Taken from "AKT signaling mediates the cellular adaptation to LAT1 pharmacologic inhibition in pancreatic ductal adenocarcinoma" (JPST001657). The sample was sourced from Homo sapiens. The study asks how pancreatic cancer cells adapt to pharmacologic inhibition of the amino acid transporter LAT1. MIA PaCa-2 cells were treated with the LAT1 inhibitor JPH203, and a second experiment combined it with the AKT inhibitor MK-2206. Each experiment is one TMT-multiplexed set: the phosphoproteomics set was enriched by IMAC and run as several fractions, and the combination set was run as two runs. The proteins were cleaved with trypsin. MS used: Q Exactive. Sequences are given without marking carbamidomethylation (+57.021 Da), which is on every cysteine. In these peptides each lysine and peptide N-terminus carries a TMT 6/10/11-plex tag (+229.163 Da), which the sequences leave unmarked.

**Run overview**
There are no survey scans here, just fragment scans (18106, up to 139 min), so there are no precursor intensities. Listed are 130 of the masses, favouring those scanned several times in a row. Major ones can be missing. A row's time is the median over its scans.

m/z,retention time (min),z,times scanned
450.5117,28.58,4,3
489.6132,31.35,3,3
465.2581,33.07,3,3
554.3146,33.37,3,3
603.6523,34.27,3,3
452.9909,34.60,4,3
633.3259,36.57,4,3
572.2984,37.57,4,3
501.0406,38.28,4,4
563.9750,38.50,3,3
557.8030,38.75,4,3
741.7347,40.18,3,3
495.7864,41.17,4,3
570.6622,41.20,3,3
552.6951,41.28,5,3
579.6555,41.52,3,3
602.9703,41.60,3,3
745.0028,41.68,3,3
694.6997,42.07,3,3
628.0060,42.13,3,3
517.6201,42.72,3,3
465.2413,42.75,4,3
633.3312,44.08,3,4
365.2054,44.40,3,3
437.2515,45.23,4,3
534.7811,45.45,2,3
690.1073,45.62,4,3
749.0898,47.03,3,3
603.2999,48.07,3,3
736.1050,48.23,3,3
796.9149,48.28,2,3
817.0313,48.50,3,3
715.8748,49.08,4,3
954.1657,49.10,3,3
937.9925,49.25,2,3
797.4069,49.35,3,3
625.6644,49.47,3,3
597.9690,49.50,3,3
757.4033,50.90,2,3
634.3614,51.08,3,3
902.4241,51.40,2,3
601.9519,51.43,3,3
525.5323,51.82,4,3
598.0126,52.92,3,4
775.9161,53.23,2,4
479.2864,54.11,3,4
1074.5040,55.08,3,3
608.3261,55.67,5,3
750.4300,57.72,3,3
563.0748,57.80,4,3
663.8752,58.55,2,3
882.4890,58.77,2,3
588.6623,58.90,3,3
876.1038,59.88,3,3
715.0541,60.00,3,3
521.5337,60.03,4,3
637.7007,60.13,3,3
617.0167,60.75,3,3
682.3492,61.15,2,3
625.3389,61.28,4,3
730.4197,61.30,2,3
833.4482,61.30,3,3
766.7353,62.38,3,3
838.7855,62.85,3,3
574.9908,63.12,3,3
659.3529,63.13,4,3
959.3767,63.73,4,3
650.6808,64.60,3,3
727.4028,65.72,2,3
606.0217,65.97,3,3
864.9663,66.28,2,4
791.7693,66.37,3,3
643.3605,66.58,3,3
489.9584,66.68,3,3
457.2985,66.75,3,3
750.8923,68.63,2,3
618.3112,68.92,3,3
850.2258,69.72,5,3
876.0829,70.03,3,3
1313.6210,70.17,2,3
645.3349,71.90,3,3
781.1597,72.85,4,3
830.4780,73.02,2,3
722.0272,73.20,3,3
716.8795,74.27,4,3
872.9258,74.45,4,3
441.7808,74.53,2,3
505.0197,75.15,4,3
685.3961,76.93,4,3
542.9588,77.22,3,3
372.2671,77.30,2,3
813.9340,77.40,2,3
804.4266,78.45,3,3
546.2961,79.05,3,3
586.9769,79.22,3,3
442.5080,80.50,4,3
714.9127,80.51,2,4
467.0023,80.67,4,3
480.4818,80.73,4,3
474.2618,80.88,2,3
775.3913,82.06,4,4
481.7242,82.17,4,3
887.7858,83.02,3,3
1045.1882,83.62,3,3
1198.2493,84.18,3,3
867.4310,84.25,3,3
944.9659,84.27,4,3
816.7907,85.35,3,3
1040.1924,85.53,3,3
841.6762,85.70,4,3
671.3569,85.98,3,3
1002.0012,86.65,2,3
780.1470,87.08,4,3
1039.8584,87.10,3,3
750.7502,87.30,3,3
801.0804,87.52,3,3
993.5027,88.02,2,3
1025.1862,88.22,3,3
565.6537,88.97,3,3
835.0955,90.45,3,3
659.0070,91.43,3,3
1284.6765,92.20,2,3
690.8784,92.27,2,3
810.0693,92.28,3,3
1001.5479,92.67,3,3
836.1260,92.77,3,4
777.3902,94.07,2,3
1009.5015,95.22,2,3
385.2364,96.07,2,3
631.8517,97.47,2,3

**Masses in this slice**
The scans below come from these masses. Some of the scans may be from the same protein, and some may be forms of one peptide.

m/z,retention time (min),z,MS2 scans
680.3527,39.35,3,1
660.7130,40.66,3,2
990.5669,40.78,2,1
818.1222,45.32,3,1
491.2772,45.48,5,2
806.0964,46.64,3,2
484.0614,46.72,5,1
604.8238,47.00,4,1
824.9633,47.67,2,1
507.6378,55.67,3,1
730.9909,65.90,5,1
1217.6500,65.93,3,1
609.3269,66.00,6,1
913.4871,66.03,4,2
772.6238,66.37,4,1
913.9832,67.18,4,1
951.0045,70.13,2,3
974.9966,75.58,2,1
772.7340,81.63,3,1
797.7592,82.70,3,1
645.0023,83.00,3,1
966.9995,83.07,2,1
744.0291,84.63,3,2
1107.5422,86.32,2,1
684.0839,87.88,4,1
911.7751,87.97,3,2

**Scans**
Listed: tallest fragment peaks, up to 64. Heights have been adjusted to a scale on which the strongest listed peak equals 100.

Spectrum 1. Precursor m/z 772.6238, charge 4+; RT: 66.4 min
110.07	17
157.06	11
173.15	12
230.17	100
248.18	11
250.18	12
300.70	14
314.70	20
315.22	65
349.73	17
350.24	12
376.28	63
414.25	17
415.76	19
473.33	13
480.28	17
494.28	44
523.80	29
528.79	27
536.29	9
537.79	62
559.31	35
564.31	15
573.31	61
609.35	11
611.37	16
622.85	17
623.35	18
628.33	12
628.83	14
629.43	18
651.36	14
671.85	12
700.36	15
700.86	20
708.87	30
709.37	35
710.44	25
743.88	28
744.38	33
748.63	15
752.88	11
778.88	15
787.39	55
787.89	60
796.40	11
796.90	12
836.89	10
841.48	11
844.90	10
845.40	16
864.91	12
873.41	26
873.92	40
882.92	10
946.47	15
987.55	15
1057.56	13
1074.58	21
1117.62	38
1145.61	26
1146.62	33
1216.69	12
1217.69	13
Possible sequences:
- LREVMESAVGNSSGSGQNEES(ph)PRK with an M+1 precursor - probable, 95%
Ions assigned: whole tag 230.17, y3++ 315.22, y1 376.28, b7++ 537.79, b8++ 573.31, y13-H3PO4++ isotope 787.89, y13-H3PO4++ 787.39, b6++ 494.28, a8 1117.62, y12-H3PO4++ isotope 744.38, b8 isotope 1146.62, y12-H3PO4++ 743.88, b7-H2O++ 528.79, b8 1145.61, b4-NH3 710.44, b7 1074.58, b3++ 314.70, y11-H3PO4++ isotope 700.86, b9++ isotope 623.35, y3 629.43, y4-H3PO4++ 349.73, b9++ 622.85, y5-H3PO4++ 414.25, b3-NH3 611.37, b6 987.55, y11-H3PO4++ 700.36, b8-H2O++ 564.31, y9-H3PO4++ isotope 628.83, b10++ 651.36, b2++ 250.18, y9-H3PO4++ 628.33, y10-H3PO4++ 671.85, b5-NH3 841.48

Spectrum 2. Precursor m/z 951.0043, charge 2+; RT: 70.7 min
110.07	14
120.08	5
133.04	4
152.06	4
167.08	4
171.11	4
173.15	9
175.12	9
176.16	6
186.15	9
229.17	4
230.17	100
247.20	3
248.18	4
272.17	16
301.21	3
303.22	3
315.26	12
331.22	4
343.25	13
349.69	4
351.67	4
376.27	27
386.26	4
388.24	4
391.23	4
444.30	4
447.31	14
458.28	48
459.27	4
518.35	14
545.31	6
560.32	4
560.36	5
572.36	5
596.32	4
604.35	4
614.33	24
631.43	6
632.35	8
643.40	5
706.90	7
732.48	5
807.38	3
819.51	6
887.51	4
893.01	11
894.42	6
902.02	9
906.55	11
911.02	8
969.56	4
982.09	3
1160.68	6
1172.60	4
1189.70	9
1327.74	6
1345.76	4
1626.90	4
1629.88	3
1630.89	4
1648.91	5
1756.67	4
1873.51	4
Possible sequences:
- LDSS(ph)PSVSSTLAAK - secure, 98%
Ions assigned: whole tag 230.17, b2 458.28, y1 376.27, b4-H3PO4 614.33, y3 518.35, y2 447.31, b1 343.25, a1 315.26, y7 906.55, y10 1189.70, y6 819.51, b3 545.31, y4 631.43, y5 732.48, y12-H3PO4 1345.76, b10-H3PO4 1172.60

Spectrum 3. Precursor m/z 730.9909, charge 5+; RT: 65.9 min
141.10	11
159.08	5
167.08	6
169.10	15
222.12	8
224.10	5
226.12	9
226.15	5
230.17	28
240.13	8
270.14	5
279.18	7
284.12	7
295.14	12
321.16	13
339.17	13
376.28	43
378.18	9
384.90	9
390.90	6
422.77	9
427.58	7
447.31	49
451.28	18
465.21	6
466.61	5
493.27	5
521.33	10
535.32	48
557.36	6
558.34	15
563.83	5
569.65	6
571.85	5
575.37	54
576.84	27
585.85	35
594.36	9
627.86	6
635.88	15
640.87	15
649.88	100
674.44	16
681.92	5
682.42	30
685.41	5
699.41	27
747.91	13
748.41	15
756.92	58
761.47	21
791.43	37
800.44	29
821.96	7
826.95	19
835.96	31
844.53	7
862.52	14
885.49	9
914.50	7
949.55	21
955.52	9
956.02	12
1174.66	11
Possible sequences:
- KQEGPATQVDSAVGT(ph)LPATSPQSTSVQAK - uncertain, 55%
- KQEGPATQVDSAVGTLPATS(ph)PQSTSVQAK - outside chance, 35%
- KQEGPATQVDSAVGTLPAT(ph)SPQSTSVQAK - outside chance, 5%
Ions assigned (best match): b8++ 649.88, b10++ 756.92, y3 575.37, y2 447.31, b6++ 535.32, y1 376.28, b11-H2O++ 791.43, b7++ 585.85, b12++ 835.96, b11++ 800.44, whole tag 230.17, b9++ 699.41, b7-H2O++ 576.84, y5 761.47, y7 949.55, b12-H2O++ 826.95, b4++ 451.28, y4 674.44, b10-NH3++ 748.41, b8-H2O++ 640.87, y3-NH3 558.34, internal PA 169.10, y6 862.52, b15-H3PO4++ isotope 956.02, y9 1174.66, internal PA-CO 141.10, internal PQ 226.12, b13++ 885.49, b3++ 422.77, b15-H3PO4++ 955.52, internal EGP 284.12, b3 844.53, y3-H2O 557.36, internal SA 159.08, internal PAT 270.14

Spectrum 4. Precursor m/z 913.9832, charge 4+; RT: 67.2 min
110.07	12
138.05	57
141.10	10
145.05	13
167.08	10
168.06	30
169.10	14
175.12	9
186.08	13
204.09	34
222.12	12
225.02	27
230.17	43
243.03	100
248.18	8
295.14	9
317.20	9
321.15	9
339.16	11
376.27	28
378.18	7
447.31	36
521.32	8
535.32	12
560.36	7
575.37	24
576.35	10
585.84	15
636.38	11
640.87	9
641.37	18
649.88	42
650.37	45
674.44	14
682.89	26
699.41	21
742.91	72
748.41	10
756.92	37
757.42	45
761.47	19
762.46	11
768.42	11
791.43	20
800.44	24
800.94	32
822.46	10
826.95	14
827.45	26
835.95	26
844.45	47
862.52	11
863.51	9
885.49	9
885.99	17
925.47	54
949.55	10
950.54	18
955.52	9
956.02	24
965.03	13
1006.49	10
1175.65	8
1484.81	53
Possible sequences:
- KQEGPATQVDSAVGT(ph)LPATSPQSTSVQAK with an M+2 precursor - uncertain, 40%
- KQEGPATQVDS(ph)AVGTLPATSPQSTSVQAK with an M+2 precursor - outside chance, 20%
- KQEGPATQVDSAVGT(ph)LPATSPQ(deam)STSVQAK with an M+1 precursor - outside chance, 20%
- KQEGPATQVDSAVGTLPATS(ph)PQSTSVQAK with an M+2 precursor - outside chance, 15%
Ions assigned (best match): b10++ isotope 757.42, b8++ isotope 650.37, whole tag 230.17, b8++ 649.88, b10++ 756.92, y2 447.31, b11++ isotope 800.94, y1 376.27, b12-NH3++ 827.45, b12++ 835.95, b11++ 800.44, y3 575.37, b15-H3PO4++ isotope 956.02, b9++ 699.41, b11-H2O++ 791.43, y5 761.47, b8-NH3++ 641.37, b13++ isotope 885.99, b7++ 585.84, b12-H2O++ 826.95, y4 674.44, b6++ 535.32, y6 862.52, y7 949.55, b10-NH3++ 748.41, y14++ 822.46, b15-H3PO4++ 955.52, b13++ 885.49, b8-H2O++ 640.87

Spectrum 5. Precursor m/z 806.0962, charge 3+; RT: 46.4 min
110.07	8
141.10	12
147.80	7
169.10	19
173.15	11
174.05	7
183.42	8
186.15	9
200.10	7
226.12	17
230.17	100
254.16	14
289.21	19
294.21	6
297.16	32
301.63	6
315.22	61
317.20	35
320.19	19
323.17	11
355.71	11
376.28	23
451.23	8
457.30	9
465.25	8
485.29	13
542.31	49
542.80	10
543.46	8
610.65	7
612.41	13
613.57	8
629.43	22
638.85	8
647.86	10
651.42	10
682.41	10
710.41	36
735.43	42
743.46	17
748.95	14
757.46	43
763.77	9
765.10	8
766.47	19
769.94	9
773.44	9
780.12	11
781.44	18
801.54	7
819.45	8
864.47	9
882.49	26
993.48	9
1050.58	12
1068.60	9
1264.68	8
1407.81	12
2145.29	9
Possible sequences:
- SPAGPAATPAQAQAAST(ph)PRK - probable, 85%
- SPAGPAATPAQAQAAS(ph)TPRK - outside chance, 5%
Ions assigned (best match): whole tag 230.17, y3++ 315.22, b4 542.31, b6 710.41, b1 317.20, internal PAQ 297.16, b8 882.49, y1 376.28, y3 629.43, a1 289.21, b7 781.44, internal PAG 226.12, b3 485.29, y3-NH3 612.41, b10 1050.58, internal PAGP 323.17, a6 682.41, precursor-H3PO4+++ 773.44, a3 457.30, b8-H2O 864.47, internal PAGPAA 465.25

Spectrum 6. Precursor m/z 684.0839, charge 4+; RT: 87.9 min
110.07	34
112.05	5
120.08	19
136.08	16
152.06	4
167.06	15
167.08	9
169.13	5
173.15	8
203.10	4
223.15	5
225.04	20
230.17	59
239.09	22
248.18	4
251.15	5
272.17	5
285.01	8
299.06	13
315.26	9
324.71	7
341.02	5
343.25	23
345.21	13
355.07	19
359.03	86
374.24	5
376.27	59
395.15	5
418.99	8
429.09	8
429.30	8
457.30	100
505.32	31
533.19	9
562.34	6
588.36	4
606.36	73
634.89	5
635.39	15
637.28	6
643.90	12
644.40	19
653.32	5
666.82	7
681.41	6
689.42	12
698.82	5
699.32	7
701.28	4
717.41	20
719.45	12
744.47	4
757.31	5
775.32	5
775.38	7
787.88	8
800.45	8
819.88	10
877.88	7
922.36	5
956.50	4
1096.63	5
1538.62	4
Possible sequences:
- INPYM(ox)SS(ph)PCHIEM(ox)ILTEK - favoured, 70%
- INPYM(ox)S(ph)SPCHIEM(ox)ILTEK - outside chance, 15%
Ions assigned (best match): b2 457.30, y3 606.36, y1 376.27, whole tag 230.17, imm. H 110.07, y2 505.32, b1 343.25, b4 717.41, imm. Y 136.08, y4 719.45, a4 689.42, a1 315.26, b5-CH4SO 800.45, a2 429.30, b12++ 877.88, internal PCHIE 637.28, internal PCH 395.15, internal HI 251.15, internal HI-CO 223.15, y3-H2O 588.36

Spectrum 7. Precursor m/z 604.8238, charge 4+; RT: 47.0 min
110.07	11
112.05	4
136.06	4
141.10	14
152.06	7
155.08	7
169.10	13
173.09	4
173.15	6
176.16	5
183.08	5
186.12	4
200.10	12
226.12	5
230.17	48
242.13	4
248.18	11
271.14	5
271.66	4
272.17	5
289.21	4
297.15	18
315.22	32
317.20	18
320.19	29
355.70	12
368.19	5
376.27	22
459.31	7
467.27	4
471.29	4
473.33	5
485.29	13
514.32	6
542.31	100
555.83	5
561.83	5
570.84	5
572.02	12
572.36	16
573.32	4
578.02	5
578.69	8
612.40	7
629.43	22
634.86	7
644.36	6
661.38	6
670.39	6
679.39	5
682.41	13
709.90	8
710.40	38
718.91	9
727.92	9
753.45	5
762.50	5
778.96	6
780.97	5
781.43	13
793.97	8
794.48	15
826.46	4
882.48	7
Same neutral mass as scan 5, at another charge. Shared peaks include scan 5's b3, b4, b6, b7, b8, y1, y3 and y3++.
Possible sequences:
- SPAGPAATPAQAQAAST(ph)PRK - favoured, 80%
- SPAGPAATPAQAQAAS(ph)TPRK - outside chance, 20%
Ions assigned (best match): b4 542.31, whole tag 230.17, b6 710.40, y3++ 315.22, y1 376.27, y3 629.43, b1 317.20, internal PAQ 297.15, internal PA-CO 141.10, b7 781.43, a6 682.41, b3 485.29, internal PA 169.10, internal AQ 200.10, y12-H3PO4++ 718.91, y3-NH3 612.40, y10-H3PO4++ 634.86, b8 882.48, internal GP 155.08, y11-H3PO4++ 670.39, a4 514.32, a7 753.45, internal PAG 226.12, y9-H3PO4++ 570.84, internal AQA 271.14, internal PAQA 368.19, a1 289.21, internal AT 173.09, y7-H3PO4++ 471.29

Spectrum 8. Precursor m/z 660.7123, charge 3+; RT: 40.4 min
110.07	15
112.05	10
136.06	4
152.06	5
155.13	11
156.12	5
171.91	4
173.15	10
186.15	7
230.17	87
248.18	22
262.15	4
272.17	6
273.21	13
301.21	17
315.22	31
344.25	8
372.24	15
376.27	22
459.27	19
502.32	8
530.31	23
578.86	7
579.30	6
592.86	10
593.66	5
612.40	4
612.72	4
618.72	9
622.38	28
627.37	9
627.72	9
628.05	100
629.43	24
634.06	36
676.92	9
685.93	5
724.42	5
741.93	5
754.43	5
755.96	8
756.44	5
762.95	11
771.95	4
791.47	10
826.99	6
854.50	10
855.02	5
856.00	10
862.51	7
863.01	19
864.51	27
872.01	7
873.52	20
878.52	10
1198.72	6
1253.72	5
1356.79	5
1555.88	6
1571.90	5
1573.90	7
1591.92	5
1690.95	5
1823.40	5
Possible sequences:
- AASAPAKES(ph)PRK - secure, 99%
Ions assigned: precursor-H3PO4+++ 628.05, whole tag 230.17, y3++ 315.22, y3 629.43, b4 530.31, y1 376.27, b3 459.27, b1 301.21, b2 372.24, a1 273.21, b8++ 592.86, y11-H3PO4++ 791.47, b5 627.37, y8-H3PO4++ 676.92, y10-H3PO4++ 755.96, a4 502.32, a2 344.25, b9-H3PO4 1253.72, y3-NH3 612.40

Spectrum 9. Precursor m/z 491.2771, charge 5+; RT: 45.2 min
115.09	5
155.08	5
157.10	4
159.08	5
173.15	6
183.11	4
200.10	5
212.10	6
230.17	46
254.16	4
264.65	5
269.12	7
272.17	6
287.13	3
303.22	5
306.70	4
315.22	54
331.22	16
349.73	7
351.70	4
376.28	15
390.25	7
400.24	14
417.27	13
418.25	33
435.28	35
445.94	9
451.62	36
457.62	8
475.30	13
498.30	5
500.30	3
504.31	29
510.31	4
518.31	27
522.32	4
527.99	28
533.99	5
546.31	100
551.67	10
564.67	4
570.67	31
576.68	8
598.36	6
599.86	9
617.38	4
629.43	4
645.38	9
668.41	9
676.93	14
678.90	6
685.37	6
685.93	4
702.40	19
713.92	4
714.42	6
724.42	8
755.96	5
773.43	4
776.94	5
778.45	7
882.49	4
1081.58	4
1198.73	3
Relative to scan 8, the neutral mass is about 472.23 Da heavier. Recurring here: that scan's y1, y3 and y3++. Shifted by that mass: scan 8's b1 to 773.43 (b6 here).
Possible sequences:
- TSQVGAASAPAKES(ph)PRK - secure, 98%
Ions assigned: b3 546.31, y3++ 315.22, whole tag 230.17, b2 418.25, a3 518.31, b5 702.40, b1 331.22, y1 376.28, b2-H2O 400.24, y8-H3PO4++ 676.93, b4 645.38, y4-H3PO4++ 349.73, a2 390.25, b5-NH3 685.37, internal GAA 200.10, a1 303.22, internal AS 159.08, y10-H3PO4++ 755.96, y3-NH3++ 306.70, a4 617.38, internal PR 254.16, y3 629.43, b6 773.43, internal VG 157.10, b10-H2O 1081.58, internal GAAS 287.13

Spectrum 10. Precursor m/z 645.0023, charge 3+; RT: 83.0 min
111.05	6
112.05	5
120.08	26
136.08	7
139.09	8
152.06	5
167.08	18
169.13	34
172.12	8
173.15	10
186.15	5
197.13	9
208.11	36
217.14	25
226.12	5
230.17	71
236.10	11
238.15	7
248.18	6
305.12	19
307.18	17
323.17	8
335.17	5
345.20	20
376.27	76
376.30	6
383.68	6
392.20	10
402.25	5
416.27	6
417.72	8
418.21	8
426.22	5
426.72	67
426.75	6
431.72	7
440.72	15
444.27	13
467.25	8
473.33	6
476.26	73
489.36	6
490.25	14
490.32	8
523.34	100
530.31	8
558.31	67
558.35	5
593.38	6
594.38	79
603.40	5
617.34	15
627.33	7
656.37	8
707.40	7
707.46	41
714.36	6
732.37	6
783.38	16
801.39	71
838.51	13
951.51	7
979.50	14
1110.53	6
Possible sequences:
- DVNSSS(ph)PVMLAFK - probable, 95%
Ions assigned: y2 523.34, y3 594.38, y1 376.27, b6-H3PO4 801.39, whole tag 230.17, b3 558.31, y4 707.46, internal PV-CO 169.13, imm. F 120.08, b1 345.20, y5 838.51, b2 444.27, internal PV 197.13, a3 530.31, b4-H2O 627.33, a2 416.27, b5 732.37, b5-H2O 714.36

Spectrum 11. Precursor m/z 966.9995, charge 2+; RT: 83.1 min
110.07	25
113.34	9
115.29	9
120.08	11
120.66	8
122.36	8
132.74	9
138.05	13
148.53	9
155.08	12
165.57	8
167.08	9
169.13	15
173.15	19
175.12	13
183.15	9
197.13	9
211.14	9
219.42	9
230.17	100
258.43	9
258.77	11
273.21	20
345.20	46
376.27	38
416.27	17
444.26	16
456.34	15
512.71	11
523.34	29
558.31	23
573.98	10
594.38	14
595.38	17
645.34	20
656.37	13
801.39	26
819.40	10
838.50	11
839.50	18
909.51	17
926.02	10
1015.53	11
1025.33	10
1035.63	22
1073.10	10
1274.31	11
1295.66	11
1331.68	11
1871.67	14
The same neutral mass as scan 10, at another charge and at about the same time. Recurring here: that scan's b1, b2, b3, y1, y2, y3 and y5.
Possible sequences:
- DVNSSS(ph)PVMLAFK - favoured, 75%
- DVNSS(ph)SPVMLAFK - outside chance, 25%
Ions assigned (best match): whole tag 230.17, b1 345.20, y1 376.27, y2 523.34, b6-H3PO4 801.39, b3 558.31, b4 645.34, a2 416.27, b2 444.26, y3 594.38, y5 838.50, imm. F 120.08

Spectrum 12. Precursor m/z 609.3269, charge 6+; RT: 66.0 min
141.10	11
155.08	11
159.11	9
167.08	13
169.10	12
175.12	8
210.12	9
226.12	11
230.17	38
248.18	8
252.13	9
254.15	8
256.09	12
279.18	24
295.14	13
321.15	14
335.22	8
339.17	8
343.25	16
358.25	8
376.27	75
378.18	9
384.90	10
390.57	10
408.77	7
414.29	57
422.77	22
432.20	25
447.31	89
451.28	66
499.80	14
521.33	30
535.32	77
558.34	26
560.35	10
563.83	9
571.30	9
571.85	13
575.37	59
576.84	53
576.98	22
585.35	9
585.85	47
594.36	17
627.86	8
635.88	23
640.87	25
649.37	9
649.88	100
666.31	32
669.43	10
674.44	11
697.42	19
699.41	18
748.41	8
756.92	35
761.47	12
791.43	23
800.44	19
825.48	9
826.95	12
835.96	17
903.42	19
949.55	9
Possible sequences:
- KQEGPATQVDSAVGTLPATS(ph)PQSTSVQAK - uncertain, 55%
- KQEGPATQVDSAVGT(ph)LPATSPQSTSVQAK - outside chance, 20%
- KQEGPATQVDSAVGTLPAT(ph)SPQSTSVQAK - outside chance, 10%
Ions assigned (best match): b8++ 649.88, y2 447.31, b6++ 535.32, y1 376.27, b4++ 451.28, y3 575.37, b7-H2O++ 576.84, b7++ 585.85, whole tag 230.17, b10++ 756.92, y3-NH3 558.34, b8-H2O++ 640.87, b11-H2O++ 791.43, b3++ 422.77, b11++ 800.44, b9++ 699.41, b12++ 835.96, b5++ 499.80, internal PA 169.10, y5 761.47, b12-H2O++ 826.95, internal PQ 226.12, y4 674.44, internal GP 155.08, internal PA-CO 141.10, y7 949.55, b10-NH3++ 748.41, b2++ 358.25

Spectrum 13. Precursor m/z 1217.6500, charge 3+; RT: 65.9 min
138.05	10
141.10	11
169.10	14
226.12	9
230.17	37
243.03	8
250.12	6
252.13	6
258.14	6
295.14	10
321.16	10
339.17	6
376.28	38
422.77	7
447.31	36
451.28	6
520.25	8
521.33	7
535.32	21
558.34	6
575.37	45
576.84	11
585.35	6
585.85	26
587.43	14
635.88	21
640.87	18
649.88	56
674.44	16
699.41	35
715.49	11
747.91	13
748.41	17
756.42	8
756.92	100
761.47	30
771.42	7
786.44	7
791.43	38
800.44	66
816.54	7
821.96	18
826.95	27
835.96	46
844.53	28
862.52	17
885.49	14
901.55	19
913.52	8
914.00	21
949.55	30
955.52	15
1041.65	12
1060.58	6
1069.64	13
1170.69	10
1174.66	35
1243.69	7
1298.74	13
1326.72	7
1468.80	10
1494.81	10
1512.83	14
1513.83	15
Possible sequences:
- KQEGPATQVDSAVGTLPATS(ph)PQSTSVQAK - favoured, 80%
- KQEGPATQVDSAVGT(ph)LPATSPQSTSVQAK - outside chance, 15%
Ions assigned (best match): b10++ 756.92, b11++ 800.44, b8++ 649.88, b12++ 835.96, y3 575.37, y1 376.28, b11-H2O++ 791.43, whole tag 230.17, y2 447.31, y9 1174.66, b9++ 699.41, y5 761.47, y7 949.55, b3 844.53, b12-H2O++ 826.95, b7++ 585.85, b6++ 535.32, b14++ 914.00, b4 901.55, b8-H2O++ 640.87, y6 862.52, b10-NH3++ 748.41, y4 674.44, b15-H2O++ 955.52, b10 isotope 1513.83, b10 1512.83, b1 587.43, b13++ 885.49, internal PA 169.10, b10-H2O++ 747.91, b8 1298.74, b6 1069.64, a6 1041.65, b7-H2O++ 576.84, b2 715.49, internal PA-CO 141.10, b7 1170.69, internal PQ 226.12, b3++ 422.77, a3 816.54, y10-H3PO4 1243.69, y8-NH3 1060.58, y3-NH3 558.34, b4++ 451.28, internal SAV 258.14

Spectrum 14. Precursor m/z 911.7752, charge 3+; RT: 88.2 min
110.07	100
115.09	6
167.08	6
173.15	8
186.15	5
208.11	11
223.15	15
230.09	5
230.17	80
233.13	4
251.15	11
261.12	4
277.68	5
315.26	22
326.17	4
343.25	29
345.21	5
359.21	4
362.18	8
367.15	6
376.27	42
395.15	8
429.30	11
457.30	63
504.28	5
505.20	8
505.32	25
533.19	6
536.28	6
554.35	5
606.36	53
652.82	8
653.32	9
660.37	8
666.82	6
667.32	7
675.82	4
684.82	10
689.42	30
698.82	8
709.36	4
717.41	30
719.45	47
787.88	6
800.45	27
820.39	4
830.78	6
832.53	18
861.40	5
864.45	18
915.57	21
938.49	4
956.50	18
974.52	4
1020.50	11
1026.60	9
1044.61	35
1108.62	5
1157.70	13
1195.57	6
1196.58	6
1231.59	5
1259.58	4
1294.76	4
Possible sequences:
- INPYM(ox)SS(ph)PCHIEM(ox)ILTEK - favoured, 70%
- INPYM(ox)S(ph)SPCHIEM(ox)ILTEK - outside chance, 25%
Ions assigned (best match): imm. H 110.07, whole tag 230.17, b2 457.30, y3 606.36, y4 719.45, y1 376.27, y7-CH4SO 1044.61, a4 689.42, b4 717.41, b1 343.25, b5-CH4SO 800.45, y2 505.32, a1 315.26, y6-CH4SO 915.57, y5 832.53, b5 864.45, internal HI-CO 223.15, y8-CH4SO 1157.70, a2 429.30, b7-H3PO4 1020.50, internal HI 251.15, internal PCH 395.15, y7 1108.62, b3 554.35, internal PY 261.12, internal PY-CO 233.13, y9-CH4SO 1294.76

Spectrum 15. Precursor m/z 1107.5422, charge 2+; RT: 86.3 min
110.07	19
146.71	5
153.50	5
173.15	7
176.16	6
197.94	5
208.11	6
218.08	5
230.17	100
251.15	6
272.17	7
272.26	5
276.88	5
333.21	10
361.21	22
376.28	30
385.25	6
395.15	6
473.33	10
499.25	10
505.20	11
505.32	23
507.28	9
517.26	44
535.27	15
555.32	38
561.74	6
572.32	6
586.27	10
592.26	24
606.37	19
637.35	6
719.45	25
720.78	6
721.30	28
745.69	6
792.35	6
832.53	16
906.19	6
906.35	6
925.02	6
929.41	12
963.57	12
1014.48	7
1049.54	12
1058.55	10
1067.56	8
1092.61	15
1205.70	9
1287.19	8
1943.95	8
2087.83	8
Possible sequences:
- MSS(ph)PCHIEMILTEK - probable, 90%
- MS(ph)SPCHIEMILTEK - outside chance, 5%
Ions assigned (best match): whole tag 230.17, b3-H3PO4 517.26, y1 376.28, y4 719.45, y2 505.32, b1 361.21, imm. H 110.07, y3 606.37, y5 832.53, y7 1092.61, y6 963.57, precursor-H3PO4++ 1058.55, a1 333.21, y8 1205.70, internal PCH 395.15, b7++ 561.74

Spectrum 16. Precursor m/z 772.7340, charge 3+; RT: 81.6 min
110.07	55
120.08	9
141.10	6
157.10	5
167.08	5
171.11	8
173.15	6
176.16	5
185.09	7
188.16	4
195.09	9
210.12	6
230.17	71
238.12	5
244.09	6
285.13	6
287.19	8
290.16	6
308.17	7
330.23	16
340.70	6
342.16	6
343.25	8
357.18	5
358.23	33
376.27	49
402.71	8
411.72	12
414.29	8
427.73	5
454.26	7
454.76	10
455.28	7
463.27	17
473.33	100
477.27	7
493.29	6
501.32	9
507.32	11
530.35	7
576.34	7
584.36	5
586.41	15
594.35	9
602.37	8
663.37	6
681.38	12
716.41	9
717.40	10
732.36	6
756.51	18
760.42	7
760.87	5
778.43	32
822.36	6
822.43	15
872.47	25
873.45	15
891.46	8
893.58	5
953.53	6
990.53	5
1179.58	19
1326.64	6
Possible sequences:
- LASTNS(ph)SVLGADLPSSMK - favoured, 70%
- LASTNSS(ph)VLGADLPSSMK - outside chance, 30%
Ions assigned (best match): a3 473.33, whole tag 230.17, y1 376.27, y5 778.43, b7-H3PO4 872.47, y4 681.38, y2 507.32, b3 501.32, b5 716.41, y3 594.35, b1 343.25, b2 414.29, b4 602.37, y5-H2O 760.42, y3-H2O 576.34, internal GAD 244.09, y4-H2O 663.37, internal LGAD 357.18, b4-H2O 584.36

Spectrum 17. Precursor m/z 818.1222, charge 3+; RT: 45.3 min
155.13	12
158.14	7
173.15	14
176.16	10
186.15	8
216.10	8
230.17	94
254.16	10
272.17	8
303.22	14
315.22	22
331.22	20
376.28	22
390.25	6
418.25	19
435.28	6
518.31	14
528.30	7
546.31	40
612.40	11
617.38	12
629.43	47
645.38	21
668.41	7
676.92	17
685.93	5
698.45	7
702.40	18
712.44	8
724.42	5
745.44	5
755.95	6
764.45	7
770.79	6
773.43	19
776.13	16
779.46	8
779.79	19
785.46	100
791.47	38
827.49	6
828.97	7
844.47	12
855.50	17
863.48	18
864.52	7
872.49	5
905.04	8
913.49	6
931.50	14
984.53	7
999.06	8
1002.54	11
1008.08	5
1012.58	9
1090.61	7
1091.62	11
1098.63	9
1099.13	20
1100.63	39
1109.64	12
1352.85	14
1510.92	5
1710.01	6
Same neutral mass as scan 9, in a different charge state and at about the same time. The peaks in common include scan 9's b2, b3, b4, b5, b6, y1, y3 and y3++.
Possible sequences:
- TSQVGAASAPAKES(ph)PRK - secure, 99%
Ions assigned: precursor-H3PO4+++ 785.46, whole tag 230.17, y3 629.43, b3 546.31, y3++ 315.22, y1 376.28, b4 645.38, b1 331.22, b2 418.25, b6 773.43, b5 702.40, b14-H3PO4++ 863.48, y13-H3PO4++ 855.50, y8-H3PO4++ 676.92, a1 303.22, a3 518.31, b8 931.50, y8-H3PO4 1352.85, b7 844.47, a4 617.38, y3-NH3 612.40, b9 1002.54, internal PR 254.16, y16-H3PO4++ 1012.58, internal SQ 216.10, y14-H3PO4++ 905.04, y9-H3PO4++ 712.44, b9-H2O 984.53, b3-H2O 528.30, b12++ 764.45, y4-H3PO4 698.45, b13++ 828.97, a2 390.25, y10-H3PO4++ 755.95, b8-H2O 913.49, y5-H3PO4 827.49, y13-H3PO4 1710.01, a6 745.44, y10-H3PO4 1510.92

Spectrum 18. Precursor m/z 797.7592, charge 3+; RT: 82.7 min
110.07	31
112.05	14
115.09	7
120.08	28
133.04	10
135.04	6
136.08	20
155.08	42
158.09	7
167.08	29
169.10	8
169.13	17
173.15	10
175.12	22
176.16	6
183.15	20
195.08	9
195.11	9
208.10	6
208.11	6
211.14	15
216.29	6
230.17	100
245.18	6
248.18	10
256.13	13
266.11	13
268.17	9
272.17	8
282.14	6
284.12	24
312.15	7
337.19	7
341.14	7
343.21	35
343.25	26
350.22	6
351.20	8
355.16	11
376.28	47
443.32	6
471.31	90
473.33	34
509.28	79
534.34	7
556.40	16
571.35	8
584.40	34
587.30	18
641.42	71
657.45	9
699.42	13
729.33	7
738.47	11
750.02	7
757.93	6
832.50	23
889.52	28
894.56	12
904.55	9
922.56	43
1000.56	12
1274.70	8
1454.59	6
Possible sequences:
- LQIGPPSPGEAQGPLLPS(ph)PAR - secure, 99%
Ions assigned: whole tag 230.17, b2 471.31, y5-H3PO4 509.28, b4 641.42, b7 922.56, internal GP 155.08, y3 343.21, b3 584.40, y9-H3PO4 889.52, b1 343.25, internal PGE 284.12, y8-H3PO4 832.50, y1 175.12, internal PL-CO 183.15, a3 556.40, internal PL 211.14, internal PGE-H2O 266.11, a7 894.56, b5 738.47, internal PGEA 355.16, b7-H2O 904.55, internal PP 195.11, internal IGP 268.17, internal PA 169.10, y1-NH3 158.09, internal PPS 282.14, a2 443.32

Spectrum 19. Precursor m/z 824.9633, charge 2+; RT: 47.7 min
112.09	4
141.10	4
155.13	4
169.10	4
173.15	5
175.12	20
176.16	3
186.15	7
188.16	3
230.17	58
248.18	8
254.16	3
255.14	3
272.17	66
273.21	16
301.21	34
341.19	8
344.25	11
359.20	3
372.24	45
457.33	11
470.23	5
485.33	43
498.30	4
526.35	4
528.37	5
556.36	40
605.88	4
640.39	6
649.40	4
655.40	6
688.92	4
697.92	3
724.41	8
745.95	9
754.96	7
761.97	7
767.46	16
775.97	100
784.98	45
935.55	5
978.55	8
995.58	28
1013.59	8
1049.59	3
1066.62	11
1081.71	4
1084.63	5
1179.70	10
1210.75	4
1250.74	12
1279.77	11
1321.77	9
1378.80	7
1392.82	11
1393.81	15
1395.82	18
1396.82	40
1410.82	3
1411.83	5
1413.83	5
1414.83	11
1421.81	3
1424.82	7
Possible sequences:
- AALAPAKES(ph)PR - secure, 99%
Ions assigned: precursor-H3PO4++ 775.97, y2 272.17, whole tag 230.17, b2 372.24, b3 485.33, b4 556.36, b1 301.21, y7-H3PO4 995.58, y1 175.12, a1 273.21, y10-H3PO4 1250.74, b9-H3PO4 1279.77, a2 344.25, y8-H3PO4 1066.62, a3 457.33, y9-H3PO4 1179.70, y3-H3PO4 341.19, internal PAKE 655.40, b9-H3PO4++ 640.39, y4-H3PO4 470.23, a4 528.37, b8 1210.75, b10-H3PO4++ 688.92, b7 1081.71, b8++ 605.88, y7-H3PO4++ 498.30, internal AP-CO 141.10, imm. R-NH3 112.09, internal PAK 526.35, internal AP 169.10, y2-H2O 254.16, y2-NH3 255.14

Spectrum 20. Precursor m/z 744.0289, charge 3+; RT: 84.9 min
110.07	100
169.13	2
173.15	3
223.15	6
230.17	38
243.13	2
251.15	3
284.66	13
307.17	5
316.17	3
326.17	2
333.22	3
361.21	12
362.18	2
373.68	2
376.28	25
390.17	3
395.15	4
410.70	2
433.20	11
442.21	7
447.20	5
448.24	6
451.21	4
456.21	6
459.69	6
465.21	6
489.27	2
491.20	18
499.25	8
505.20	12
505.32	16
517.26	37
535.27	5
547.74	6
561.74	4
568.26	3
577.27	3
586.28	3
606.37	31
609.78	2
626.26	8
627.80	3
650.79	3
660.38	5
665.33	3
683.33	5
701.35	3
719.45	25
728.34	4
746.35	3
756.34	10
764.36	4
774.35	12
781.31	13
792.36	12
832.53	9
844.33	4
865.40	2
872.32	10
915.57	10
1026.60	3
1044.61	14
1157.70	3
Against scan 15, the neutral mass is about 16.00 Da heavier. Recurring here: that scan's b1, b7++, y1, y2, y3, y4 and y5.
Possible sequences:
- MSS(ph)PCHIEM(ox)ILTEK - secure, 99%
Ions assigned: imm. H 110.07, whole tag 230.17, b3-H3PO4 517.26, y3 606.37, y4 719.45, y1 376.28, y2 505.32, y7-CH4SO 1044.61, b1 361.21, b6++ 505.20, b5-H3PO4 774.35, b5 872.32, y6-CH4SO 915.57, y5 832.53, b8++ 626.26, b6-H3PO4++ 456.21, internal HI-CO 223.15, b2 448.24, a5 844.33, b7++ 561.74, internal PCH 395.15, a1 333.22, internal HI 251.15, b9-H3PO4++ 650.79, b8-H3PO4++ 577.27, internal IEM(ox) 390.17, y8-CH4SO 1157.70, internal IE 243.13

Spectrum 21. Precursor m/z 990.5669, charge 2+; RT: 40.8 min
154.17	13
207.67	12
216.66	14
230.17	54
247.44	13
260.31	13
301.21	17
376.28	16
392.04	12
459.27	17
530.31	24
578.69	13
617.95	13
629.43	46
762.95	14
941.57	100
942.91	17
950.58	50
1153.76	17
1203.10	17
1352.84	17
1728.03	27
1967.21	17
The same neutral mass as scan 8, in a different charge state and at about the same time. Shared peaks include that scan's b1, b3, b4, y1 and y3.
Possible sequences:
- AASAPAKES(ph)PRK - probable, 90%
Ions assigned: precursor-H3PO4++ 941.57, whole tag 230.17, y3 629.43, b4 530.31, y8-H3PO4 1352.84, b1 301.21, b3 459.27, y1 376.28

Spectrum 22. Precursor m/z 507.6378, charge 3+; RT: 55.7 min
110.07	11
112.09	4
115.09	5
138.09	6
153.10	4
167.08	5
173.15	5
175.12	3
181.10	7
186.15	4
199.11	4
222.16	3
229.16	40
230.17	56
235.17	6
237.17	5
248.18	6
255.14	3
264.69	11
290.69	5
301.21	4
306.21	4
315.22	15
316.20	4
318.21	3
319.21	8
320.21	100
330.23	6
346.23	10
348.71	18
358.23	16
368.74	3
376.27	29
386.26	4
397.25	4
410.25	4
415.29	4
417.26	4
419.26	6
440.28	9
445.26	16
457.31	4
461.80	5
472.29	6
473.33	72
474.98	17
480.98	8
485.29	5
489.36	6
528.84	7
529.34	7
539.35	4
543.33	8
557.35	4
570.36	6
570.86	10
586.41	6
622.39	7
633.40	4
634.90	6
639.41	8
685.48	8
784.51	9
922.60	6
Possible sequences:
- ARVT(ph)PTLPK - secure, 99%
Ions assigned: b4-H3PO4++ 320.21, y2 473.33, whole tag 230.17, b2++ 229.16, y1 376.27, precursor-H3PO4+++ 474.98, y5 784.51, b2-NH3 440.28, b4-H3PO4 639.41, internal PT-H2O 181.10, y3 586.41, b6-H3PO4++ 419.26, y2++ 237.17, b2 457.31, b1 301.21, internal PT 199.11, imm. R-NH3 112.09, b3-NH3 539.35, b5-H3PO4++ 368.74

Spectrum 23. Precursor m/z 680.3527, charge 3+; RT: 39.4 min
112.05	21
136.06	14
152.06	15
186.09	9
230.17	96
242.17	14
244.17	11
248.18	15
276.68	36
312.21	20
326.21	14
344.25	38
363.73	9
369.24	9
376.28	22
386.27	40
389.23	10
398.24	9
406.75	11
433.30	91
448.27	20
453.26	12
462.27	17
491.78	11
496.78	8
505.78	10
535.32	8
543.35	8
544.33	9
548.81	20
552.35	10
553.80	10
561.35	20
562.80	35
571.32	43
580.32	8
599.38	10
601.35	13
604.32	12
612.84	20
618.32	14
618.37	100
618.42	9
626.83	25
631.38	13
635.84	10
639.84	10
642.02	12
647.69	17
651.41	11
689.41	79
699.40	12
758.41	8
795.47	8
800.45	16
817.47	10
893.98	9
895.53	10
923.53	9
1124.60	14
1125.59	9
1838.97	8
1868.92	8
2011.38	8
Possible sequences:
- RPS(ph)VGSQSNQAGQGK - probable, 95%
Ions assigned: y4 618.37, whole tag 230.17, y2 433.30, y5 689.41, b1 386.27, b3-H3PO4++ 276.68, b9-H3PO4++ 562.80, b10-H3PO4++ 626.83, y1 376.28, y3 561.35, b7-H3PO4++ 462.27, precursor-H3PO4+++ 647.69, y6-NH3 800.45, b2++ 242.17, b4-H3PO4++ 326.21, b9-H3PO4 1124.60, y4-NH3 601.35, b4-H3PO4 651.41, b8-H3PO4++ 505.78, y6 817.47, b3-H3PO4 552.35, b7-H3PO4 923.53, y3-NH3 544.33, b6-H3PO4++ 398.24, internal GQ 186.09, b6-H3PO4 795.47, y3-H2O 543.35

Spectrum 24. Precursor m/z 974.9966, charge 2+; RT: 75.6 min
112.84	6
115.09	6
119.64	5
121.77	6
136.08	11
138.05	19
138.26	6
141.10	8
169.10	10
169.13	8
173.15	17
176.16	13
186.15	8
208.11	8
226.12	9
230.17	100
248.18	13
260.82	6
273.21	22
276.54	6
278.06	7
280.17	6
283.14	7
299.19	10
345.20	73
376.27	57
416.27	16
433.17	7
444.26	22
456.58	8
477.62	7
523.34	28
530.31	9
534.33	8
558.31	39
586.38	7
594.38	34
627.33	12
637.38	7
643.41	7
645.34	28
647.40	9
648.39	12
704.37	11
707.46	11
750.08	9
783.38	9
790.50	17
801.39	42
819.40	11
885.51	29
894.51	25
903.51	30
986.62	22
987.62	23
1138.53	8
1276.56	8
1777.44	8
Against scan 10, the neutral mass is about 15.99 Da heavier. Recurring here: scan 10's b1, b2, b3, y1, y2, y3 and y4.
Possible sequences:
- DVNSSS(ph)PVM(ox)LAFK - favoured, 75%
- DVNSS(ph)SPVM(ox)LAFK - outside chance, 25%
Ions assigned (best match): whole tag 230.17, b1 345.20, y1 376.27, b6-H3PO4 801.39, b3 558.31, y3 594.38, y2 523.34, b4 645.34, y7-CH4SO isotope 987.62, b2 444.26, y7-CH4SO 986.62, y5-CH4SO 790.50, a2 416.27, b4-H2O 627.33, y4 707.46, y11-H3PO4++ 704.37, a3 530.31

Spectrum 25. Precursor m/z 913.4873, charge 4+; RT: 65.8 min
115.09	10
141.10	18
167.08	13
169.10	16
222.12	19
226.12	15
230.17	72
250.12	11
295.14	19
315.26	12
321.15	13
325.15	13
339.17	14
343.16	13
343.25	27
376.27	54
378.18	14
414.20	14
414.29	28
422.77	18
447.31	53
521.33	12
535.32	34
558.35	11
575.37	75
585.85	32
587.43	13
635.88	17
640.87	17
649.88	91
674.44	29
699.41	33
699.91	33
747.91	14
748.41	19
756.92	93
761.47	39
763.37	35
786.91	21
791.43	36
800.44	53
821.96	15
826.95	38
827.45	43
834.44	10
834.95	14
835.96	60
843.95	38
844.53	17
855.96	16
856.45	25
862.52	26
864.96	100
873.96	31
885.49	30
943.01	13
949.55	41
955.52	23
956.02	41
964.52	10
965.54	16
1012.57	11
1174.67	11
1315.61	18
Possible sequences:
- KQEGPATQVDSAVGTLPATS(ph)PQSTSVQAK - favoured, 65%
- KQEGPATQVDSAVGT(ph)LPATSPQSTSVQAK - outside chance, 20%
- KQEGPATQVDSAVGTLPAT(ph)SPQSTSVQAK - outside chance, 15%
Ions assigned (best match): b10++ 756.92, b8++ 649.88, y3 575.37, whole tag 230.17, b12++ 835.96, y1 376.27, y2 447.31, b11++ 800.44, b12-H2O++ isotope 827.45, y7 949.55, b15-NH3++ 956.02, y5 761.47, b12-H2O++ 826.95, b11-H2O++ 791.43, b6++ 535.32, b9++ 699.41, b9++ isotope 699.91, b7++ 585.85, b13++ 885.49, y4 674.44, y6 862.52, b15-H2O++ 955.52, b10-NH3++ 748.41, b3++ 422.77, internal PA-CO 141.10, b3 844.53, b8-H2O++ 640.87, internal PA 169.10, internal PQ 226.12, internal PQST 414.20, internal QVD 343.16, b1 587.43, y9 1174.67, y3-NH3 558.35, b15++ 964.52

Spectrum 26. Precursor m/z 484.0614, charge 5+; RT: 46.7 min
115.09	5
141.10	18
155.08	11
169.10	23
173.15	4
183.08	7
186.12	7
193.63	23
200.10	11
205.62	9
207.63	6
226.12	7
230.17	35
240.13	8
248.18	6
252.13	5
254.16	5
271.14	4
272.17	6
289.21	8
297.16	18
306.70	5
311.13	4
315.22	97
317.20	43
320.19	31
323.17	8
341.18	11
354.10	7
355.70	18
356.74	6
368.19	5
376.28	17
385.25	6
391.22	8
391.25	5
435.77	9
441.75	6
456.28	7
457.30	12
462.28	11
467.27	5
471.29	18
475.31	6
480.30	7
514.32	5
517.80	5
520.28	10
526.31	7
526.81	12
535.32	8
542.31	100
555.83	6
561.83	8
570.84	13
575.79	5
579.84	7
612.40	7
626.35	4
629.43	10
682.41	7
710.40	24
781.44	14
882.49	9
The same neutral mass as scan 5, at another charge and at about the same time. Recurring here: that scan's b1, b4, b6, b7, b8, y1, y3 and y3++.
Possible sequences:
- SPAGPAATPAQAQAAST(ph)PRK - probable, 95%
Ions assigned: b4 542.31, y3++ 315.22, b1 317.20, whole tag 230.17, b6 710.40, internal PA 169.10, internal PA-CO 141.10, y7-H3PO4++ 471.29, internal PAQ 297.16, y1 376.28, b7 781.44, y9-H3PO4++ 570.84, a3 457.30, internal GP 155.08, internal AQ 200.10, internal PAAT 341.18, y3 629.43, y7++ 520.28, b8 882.49, y6-H3PO4++ 435.77, y8-H3PO4++ 535.32, internal PAA 240.13, a1 289.21, internal PAGP 323.17, internal PAG 226.12, y3-NH3 612.40, a6 682.41, y4-H3PO4++ 356.74, internal PR 254.16, y3-NH3++ 306.70, a4 514.32, internal PAQA 368.19, y8-NH3++ 575.79, internal AQA 271.14

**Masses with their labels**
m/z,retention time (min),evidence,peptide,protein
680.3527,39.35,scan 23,RPS(ph)VGSQSNQAGQGK,PHF8
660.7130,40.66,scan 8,AASAPAKES(ph)PRK,TCOF1
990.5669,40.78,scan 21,AASAPAKES(ph)PRK,TCOF1
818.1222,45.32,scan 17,TSQVGAASAPAKES(ph)PRK,TCOF1
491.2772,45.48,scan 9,TSQVGAASAPAKES(ph)PRK,TCOF1
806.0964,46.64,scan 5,SPAGPAATPAQAQAAST(ph)PRK (site uncertain),TCOF1
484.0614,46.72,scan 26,SPAGPAATPAQAQAAST(ph)PRK,TCOF1
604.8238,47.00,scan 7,SPAGPAATPAQAQAAST(ph)PRK (site uncertain),TCOF1
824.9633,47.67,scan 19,AALAPAKES(ph)PR,TCOF1
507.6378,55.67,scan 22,ARVT(ph)PTLPK,PHF8
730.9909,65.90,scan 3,KQEGPATQVDSAVGT(ph)LPATSPQSTSVQAK (site uncertain),a variant or close relative of TCOF1
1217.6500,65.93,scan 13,KQEGPATQVDSAVGTLPATS(ph)PQSTSVQAK (site uncertain),a variant or close relative of TCOF1
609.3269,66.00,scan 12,KQEGPATQVDSAVGTLPATS(ph)PQSTSVQAK (site uncertain),a variant or close relative of TCOF1
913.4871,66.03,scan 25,KQEGPATQVDSAVGTLPATS(ph)PQSTSVQAK (site uncertain),a variant or close relative of TCOF1
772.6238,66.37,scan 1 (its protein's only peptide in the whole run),LREVMESAVGNSSGSGQNEES(ph)PRK with an M+1 precursor,FBXO28 (rests on one peptide)
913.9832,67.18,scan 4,KQEGPATQVDSAVGT(ph)LPATSPQSTSVQAK with an M+2 precursor (modification uncertain),a variant or close relative of TCOF1
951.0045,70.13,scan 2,LDSS(ph)PSVSSTLAAK,TCOF1
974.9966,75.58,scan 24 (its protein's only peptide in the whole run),DVNSSS(ph)PVM(ox)LAFK (site uncertain),TSNAX (rests on one peptide)
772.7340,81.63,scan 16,LASTNS(ph)SVLGADLPSSMK (site uncertain),TCOF1
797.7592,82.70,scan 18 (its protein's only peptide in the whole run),LQIGPPSPGEAQGPLLPS(ph)PAR,NCKAP5L (rests on one peptide)
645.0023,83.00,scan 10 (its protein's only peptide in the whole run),DVNSSS(ph)PVMLAFK,TSNAX (rests on one peptide)
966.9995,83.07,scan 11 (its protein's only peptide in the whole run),DVNSSS(ph)PVMLAFK (site uncertain),TSNAX (rests on one peptide)
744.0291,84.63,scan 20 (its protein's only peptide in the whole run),MSS(ph)PCHIEM(ox)ILTEK,RPL17 (rests on one peptide)
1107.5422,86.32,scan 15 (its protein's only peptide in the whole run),MSS(ph)PCHIEMILTEK (site uncertain),RPL17 (rests on one peptide)
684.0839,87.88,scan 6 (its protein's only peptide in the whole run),INPYM(ox)SS(ph)PCHIEM(ox)ILTEK (site uncertain),RPL17 (rests on one peptide)
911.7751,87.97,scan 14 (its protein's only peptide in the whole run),INPYM(ox)SS(ph)PCHIEM(ox)ILTEK (site uncertain),RPL17 (rests on one peptide)

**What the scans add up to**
- Scans 2, 3, 4, 5, 7, 8, 9, 12, 13, 16, 17, 19, 21, 25 and 26: 7 peptides of Treacle protein (TCOF1, Q13428) or of its close relatives.
- Scans 6, 14, 15 and 20: 2 peptides of Large ribosomal subunit protein uL22 (RPL17, P18621). These scans cover residues 136-153 of its 184 residues.
- Scans 22 and 23: 2 peptides of Histone lysine demethylase PHF8 (PHF8, Q9UPP1). These scans cover residues 883-891 and 1019-1033 of its 1060 residues.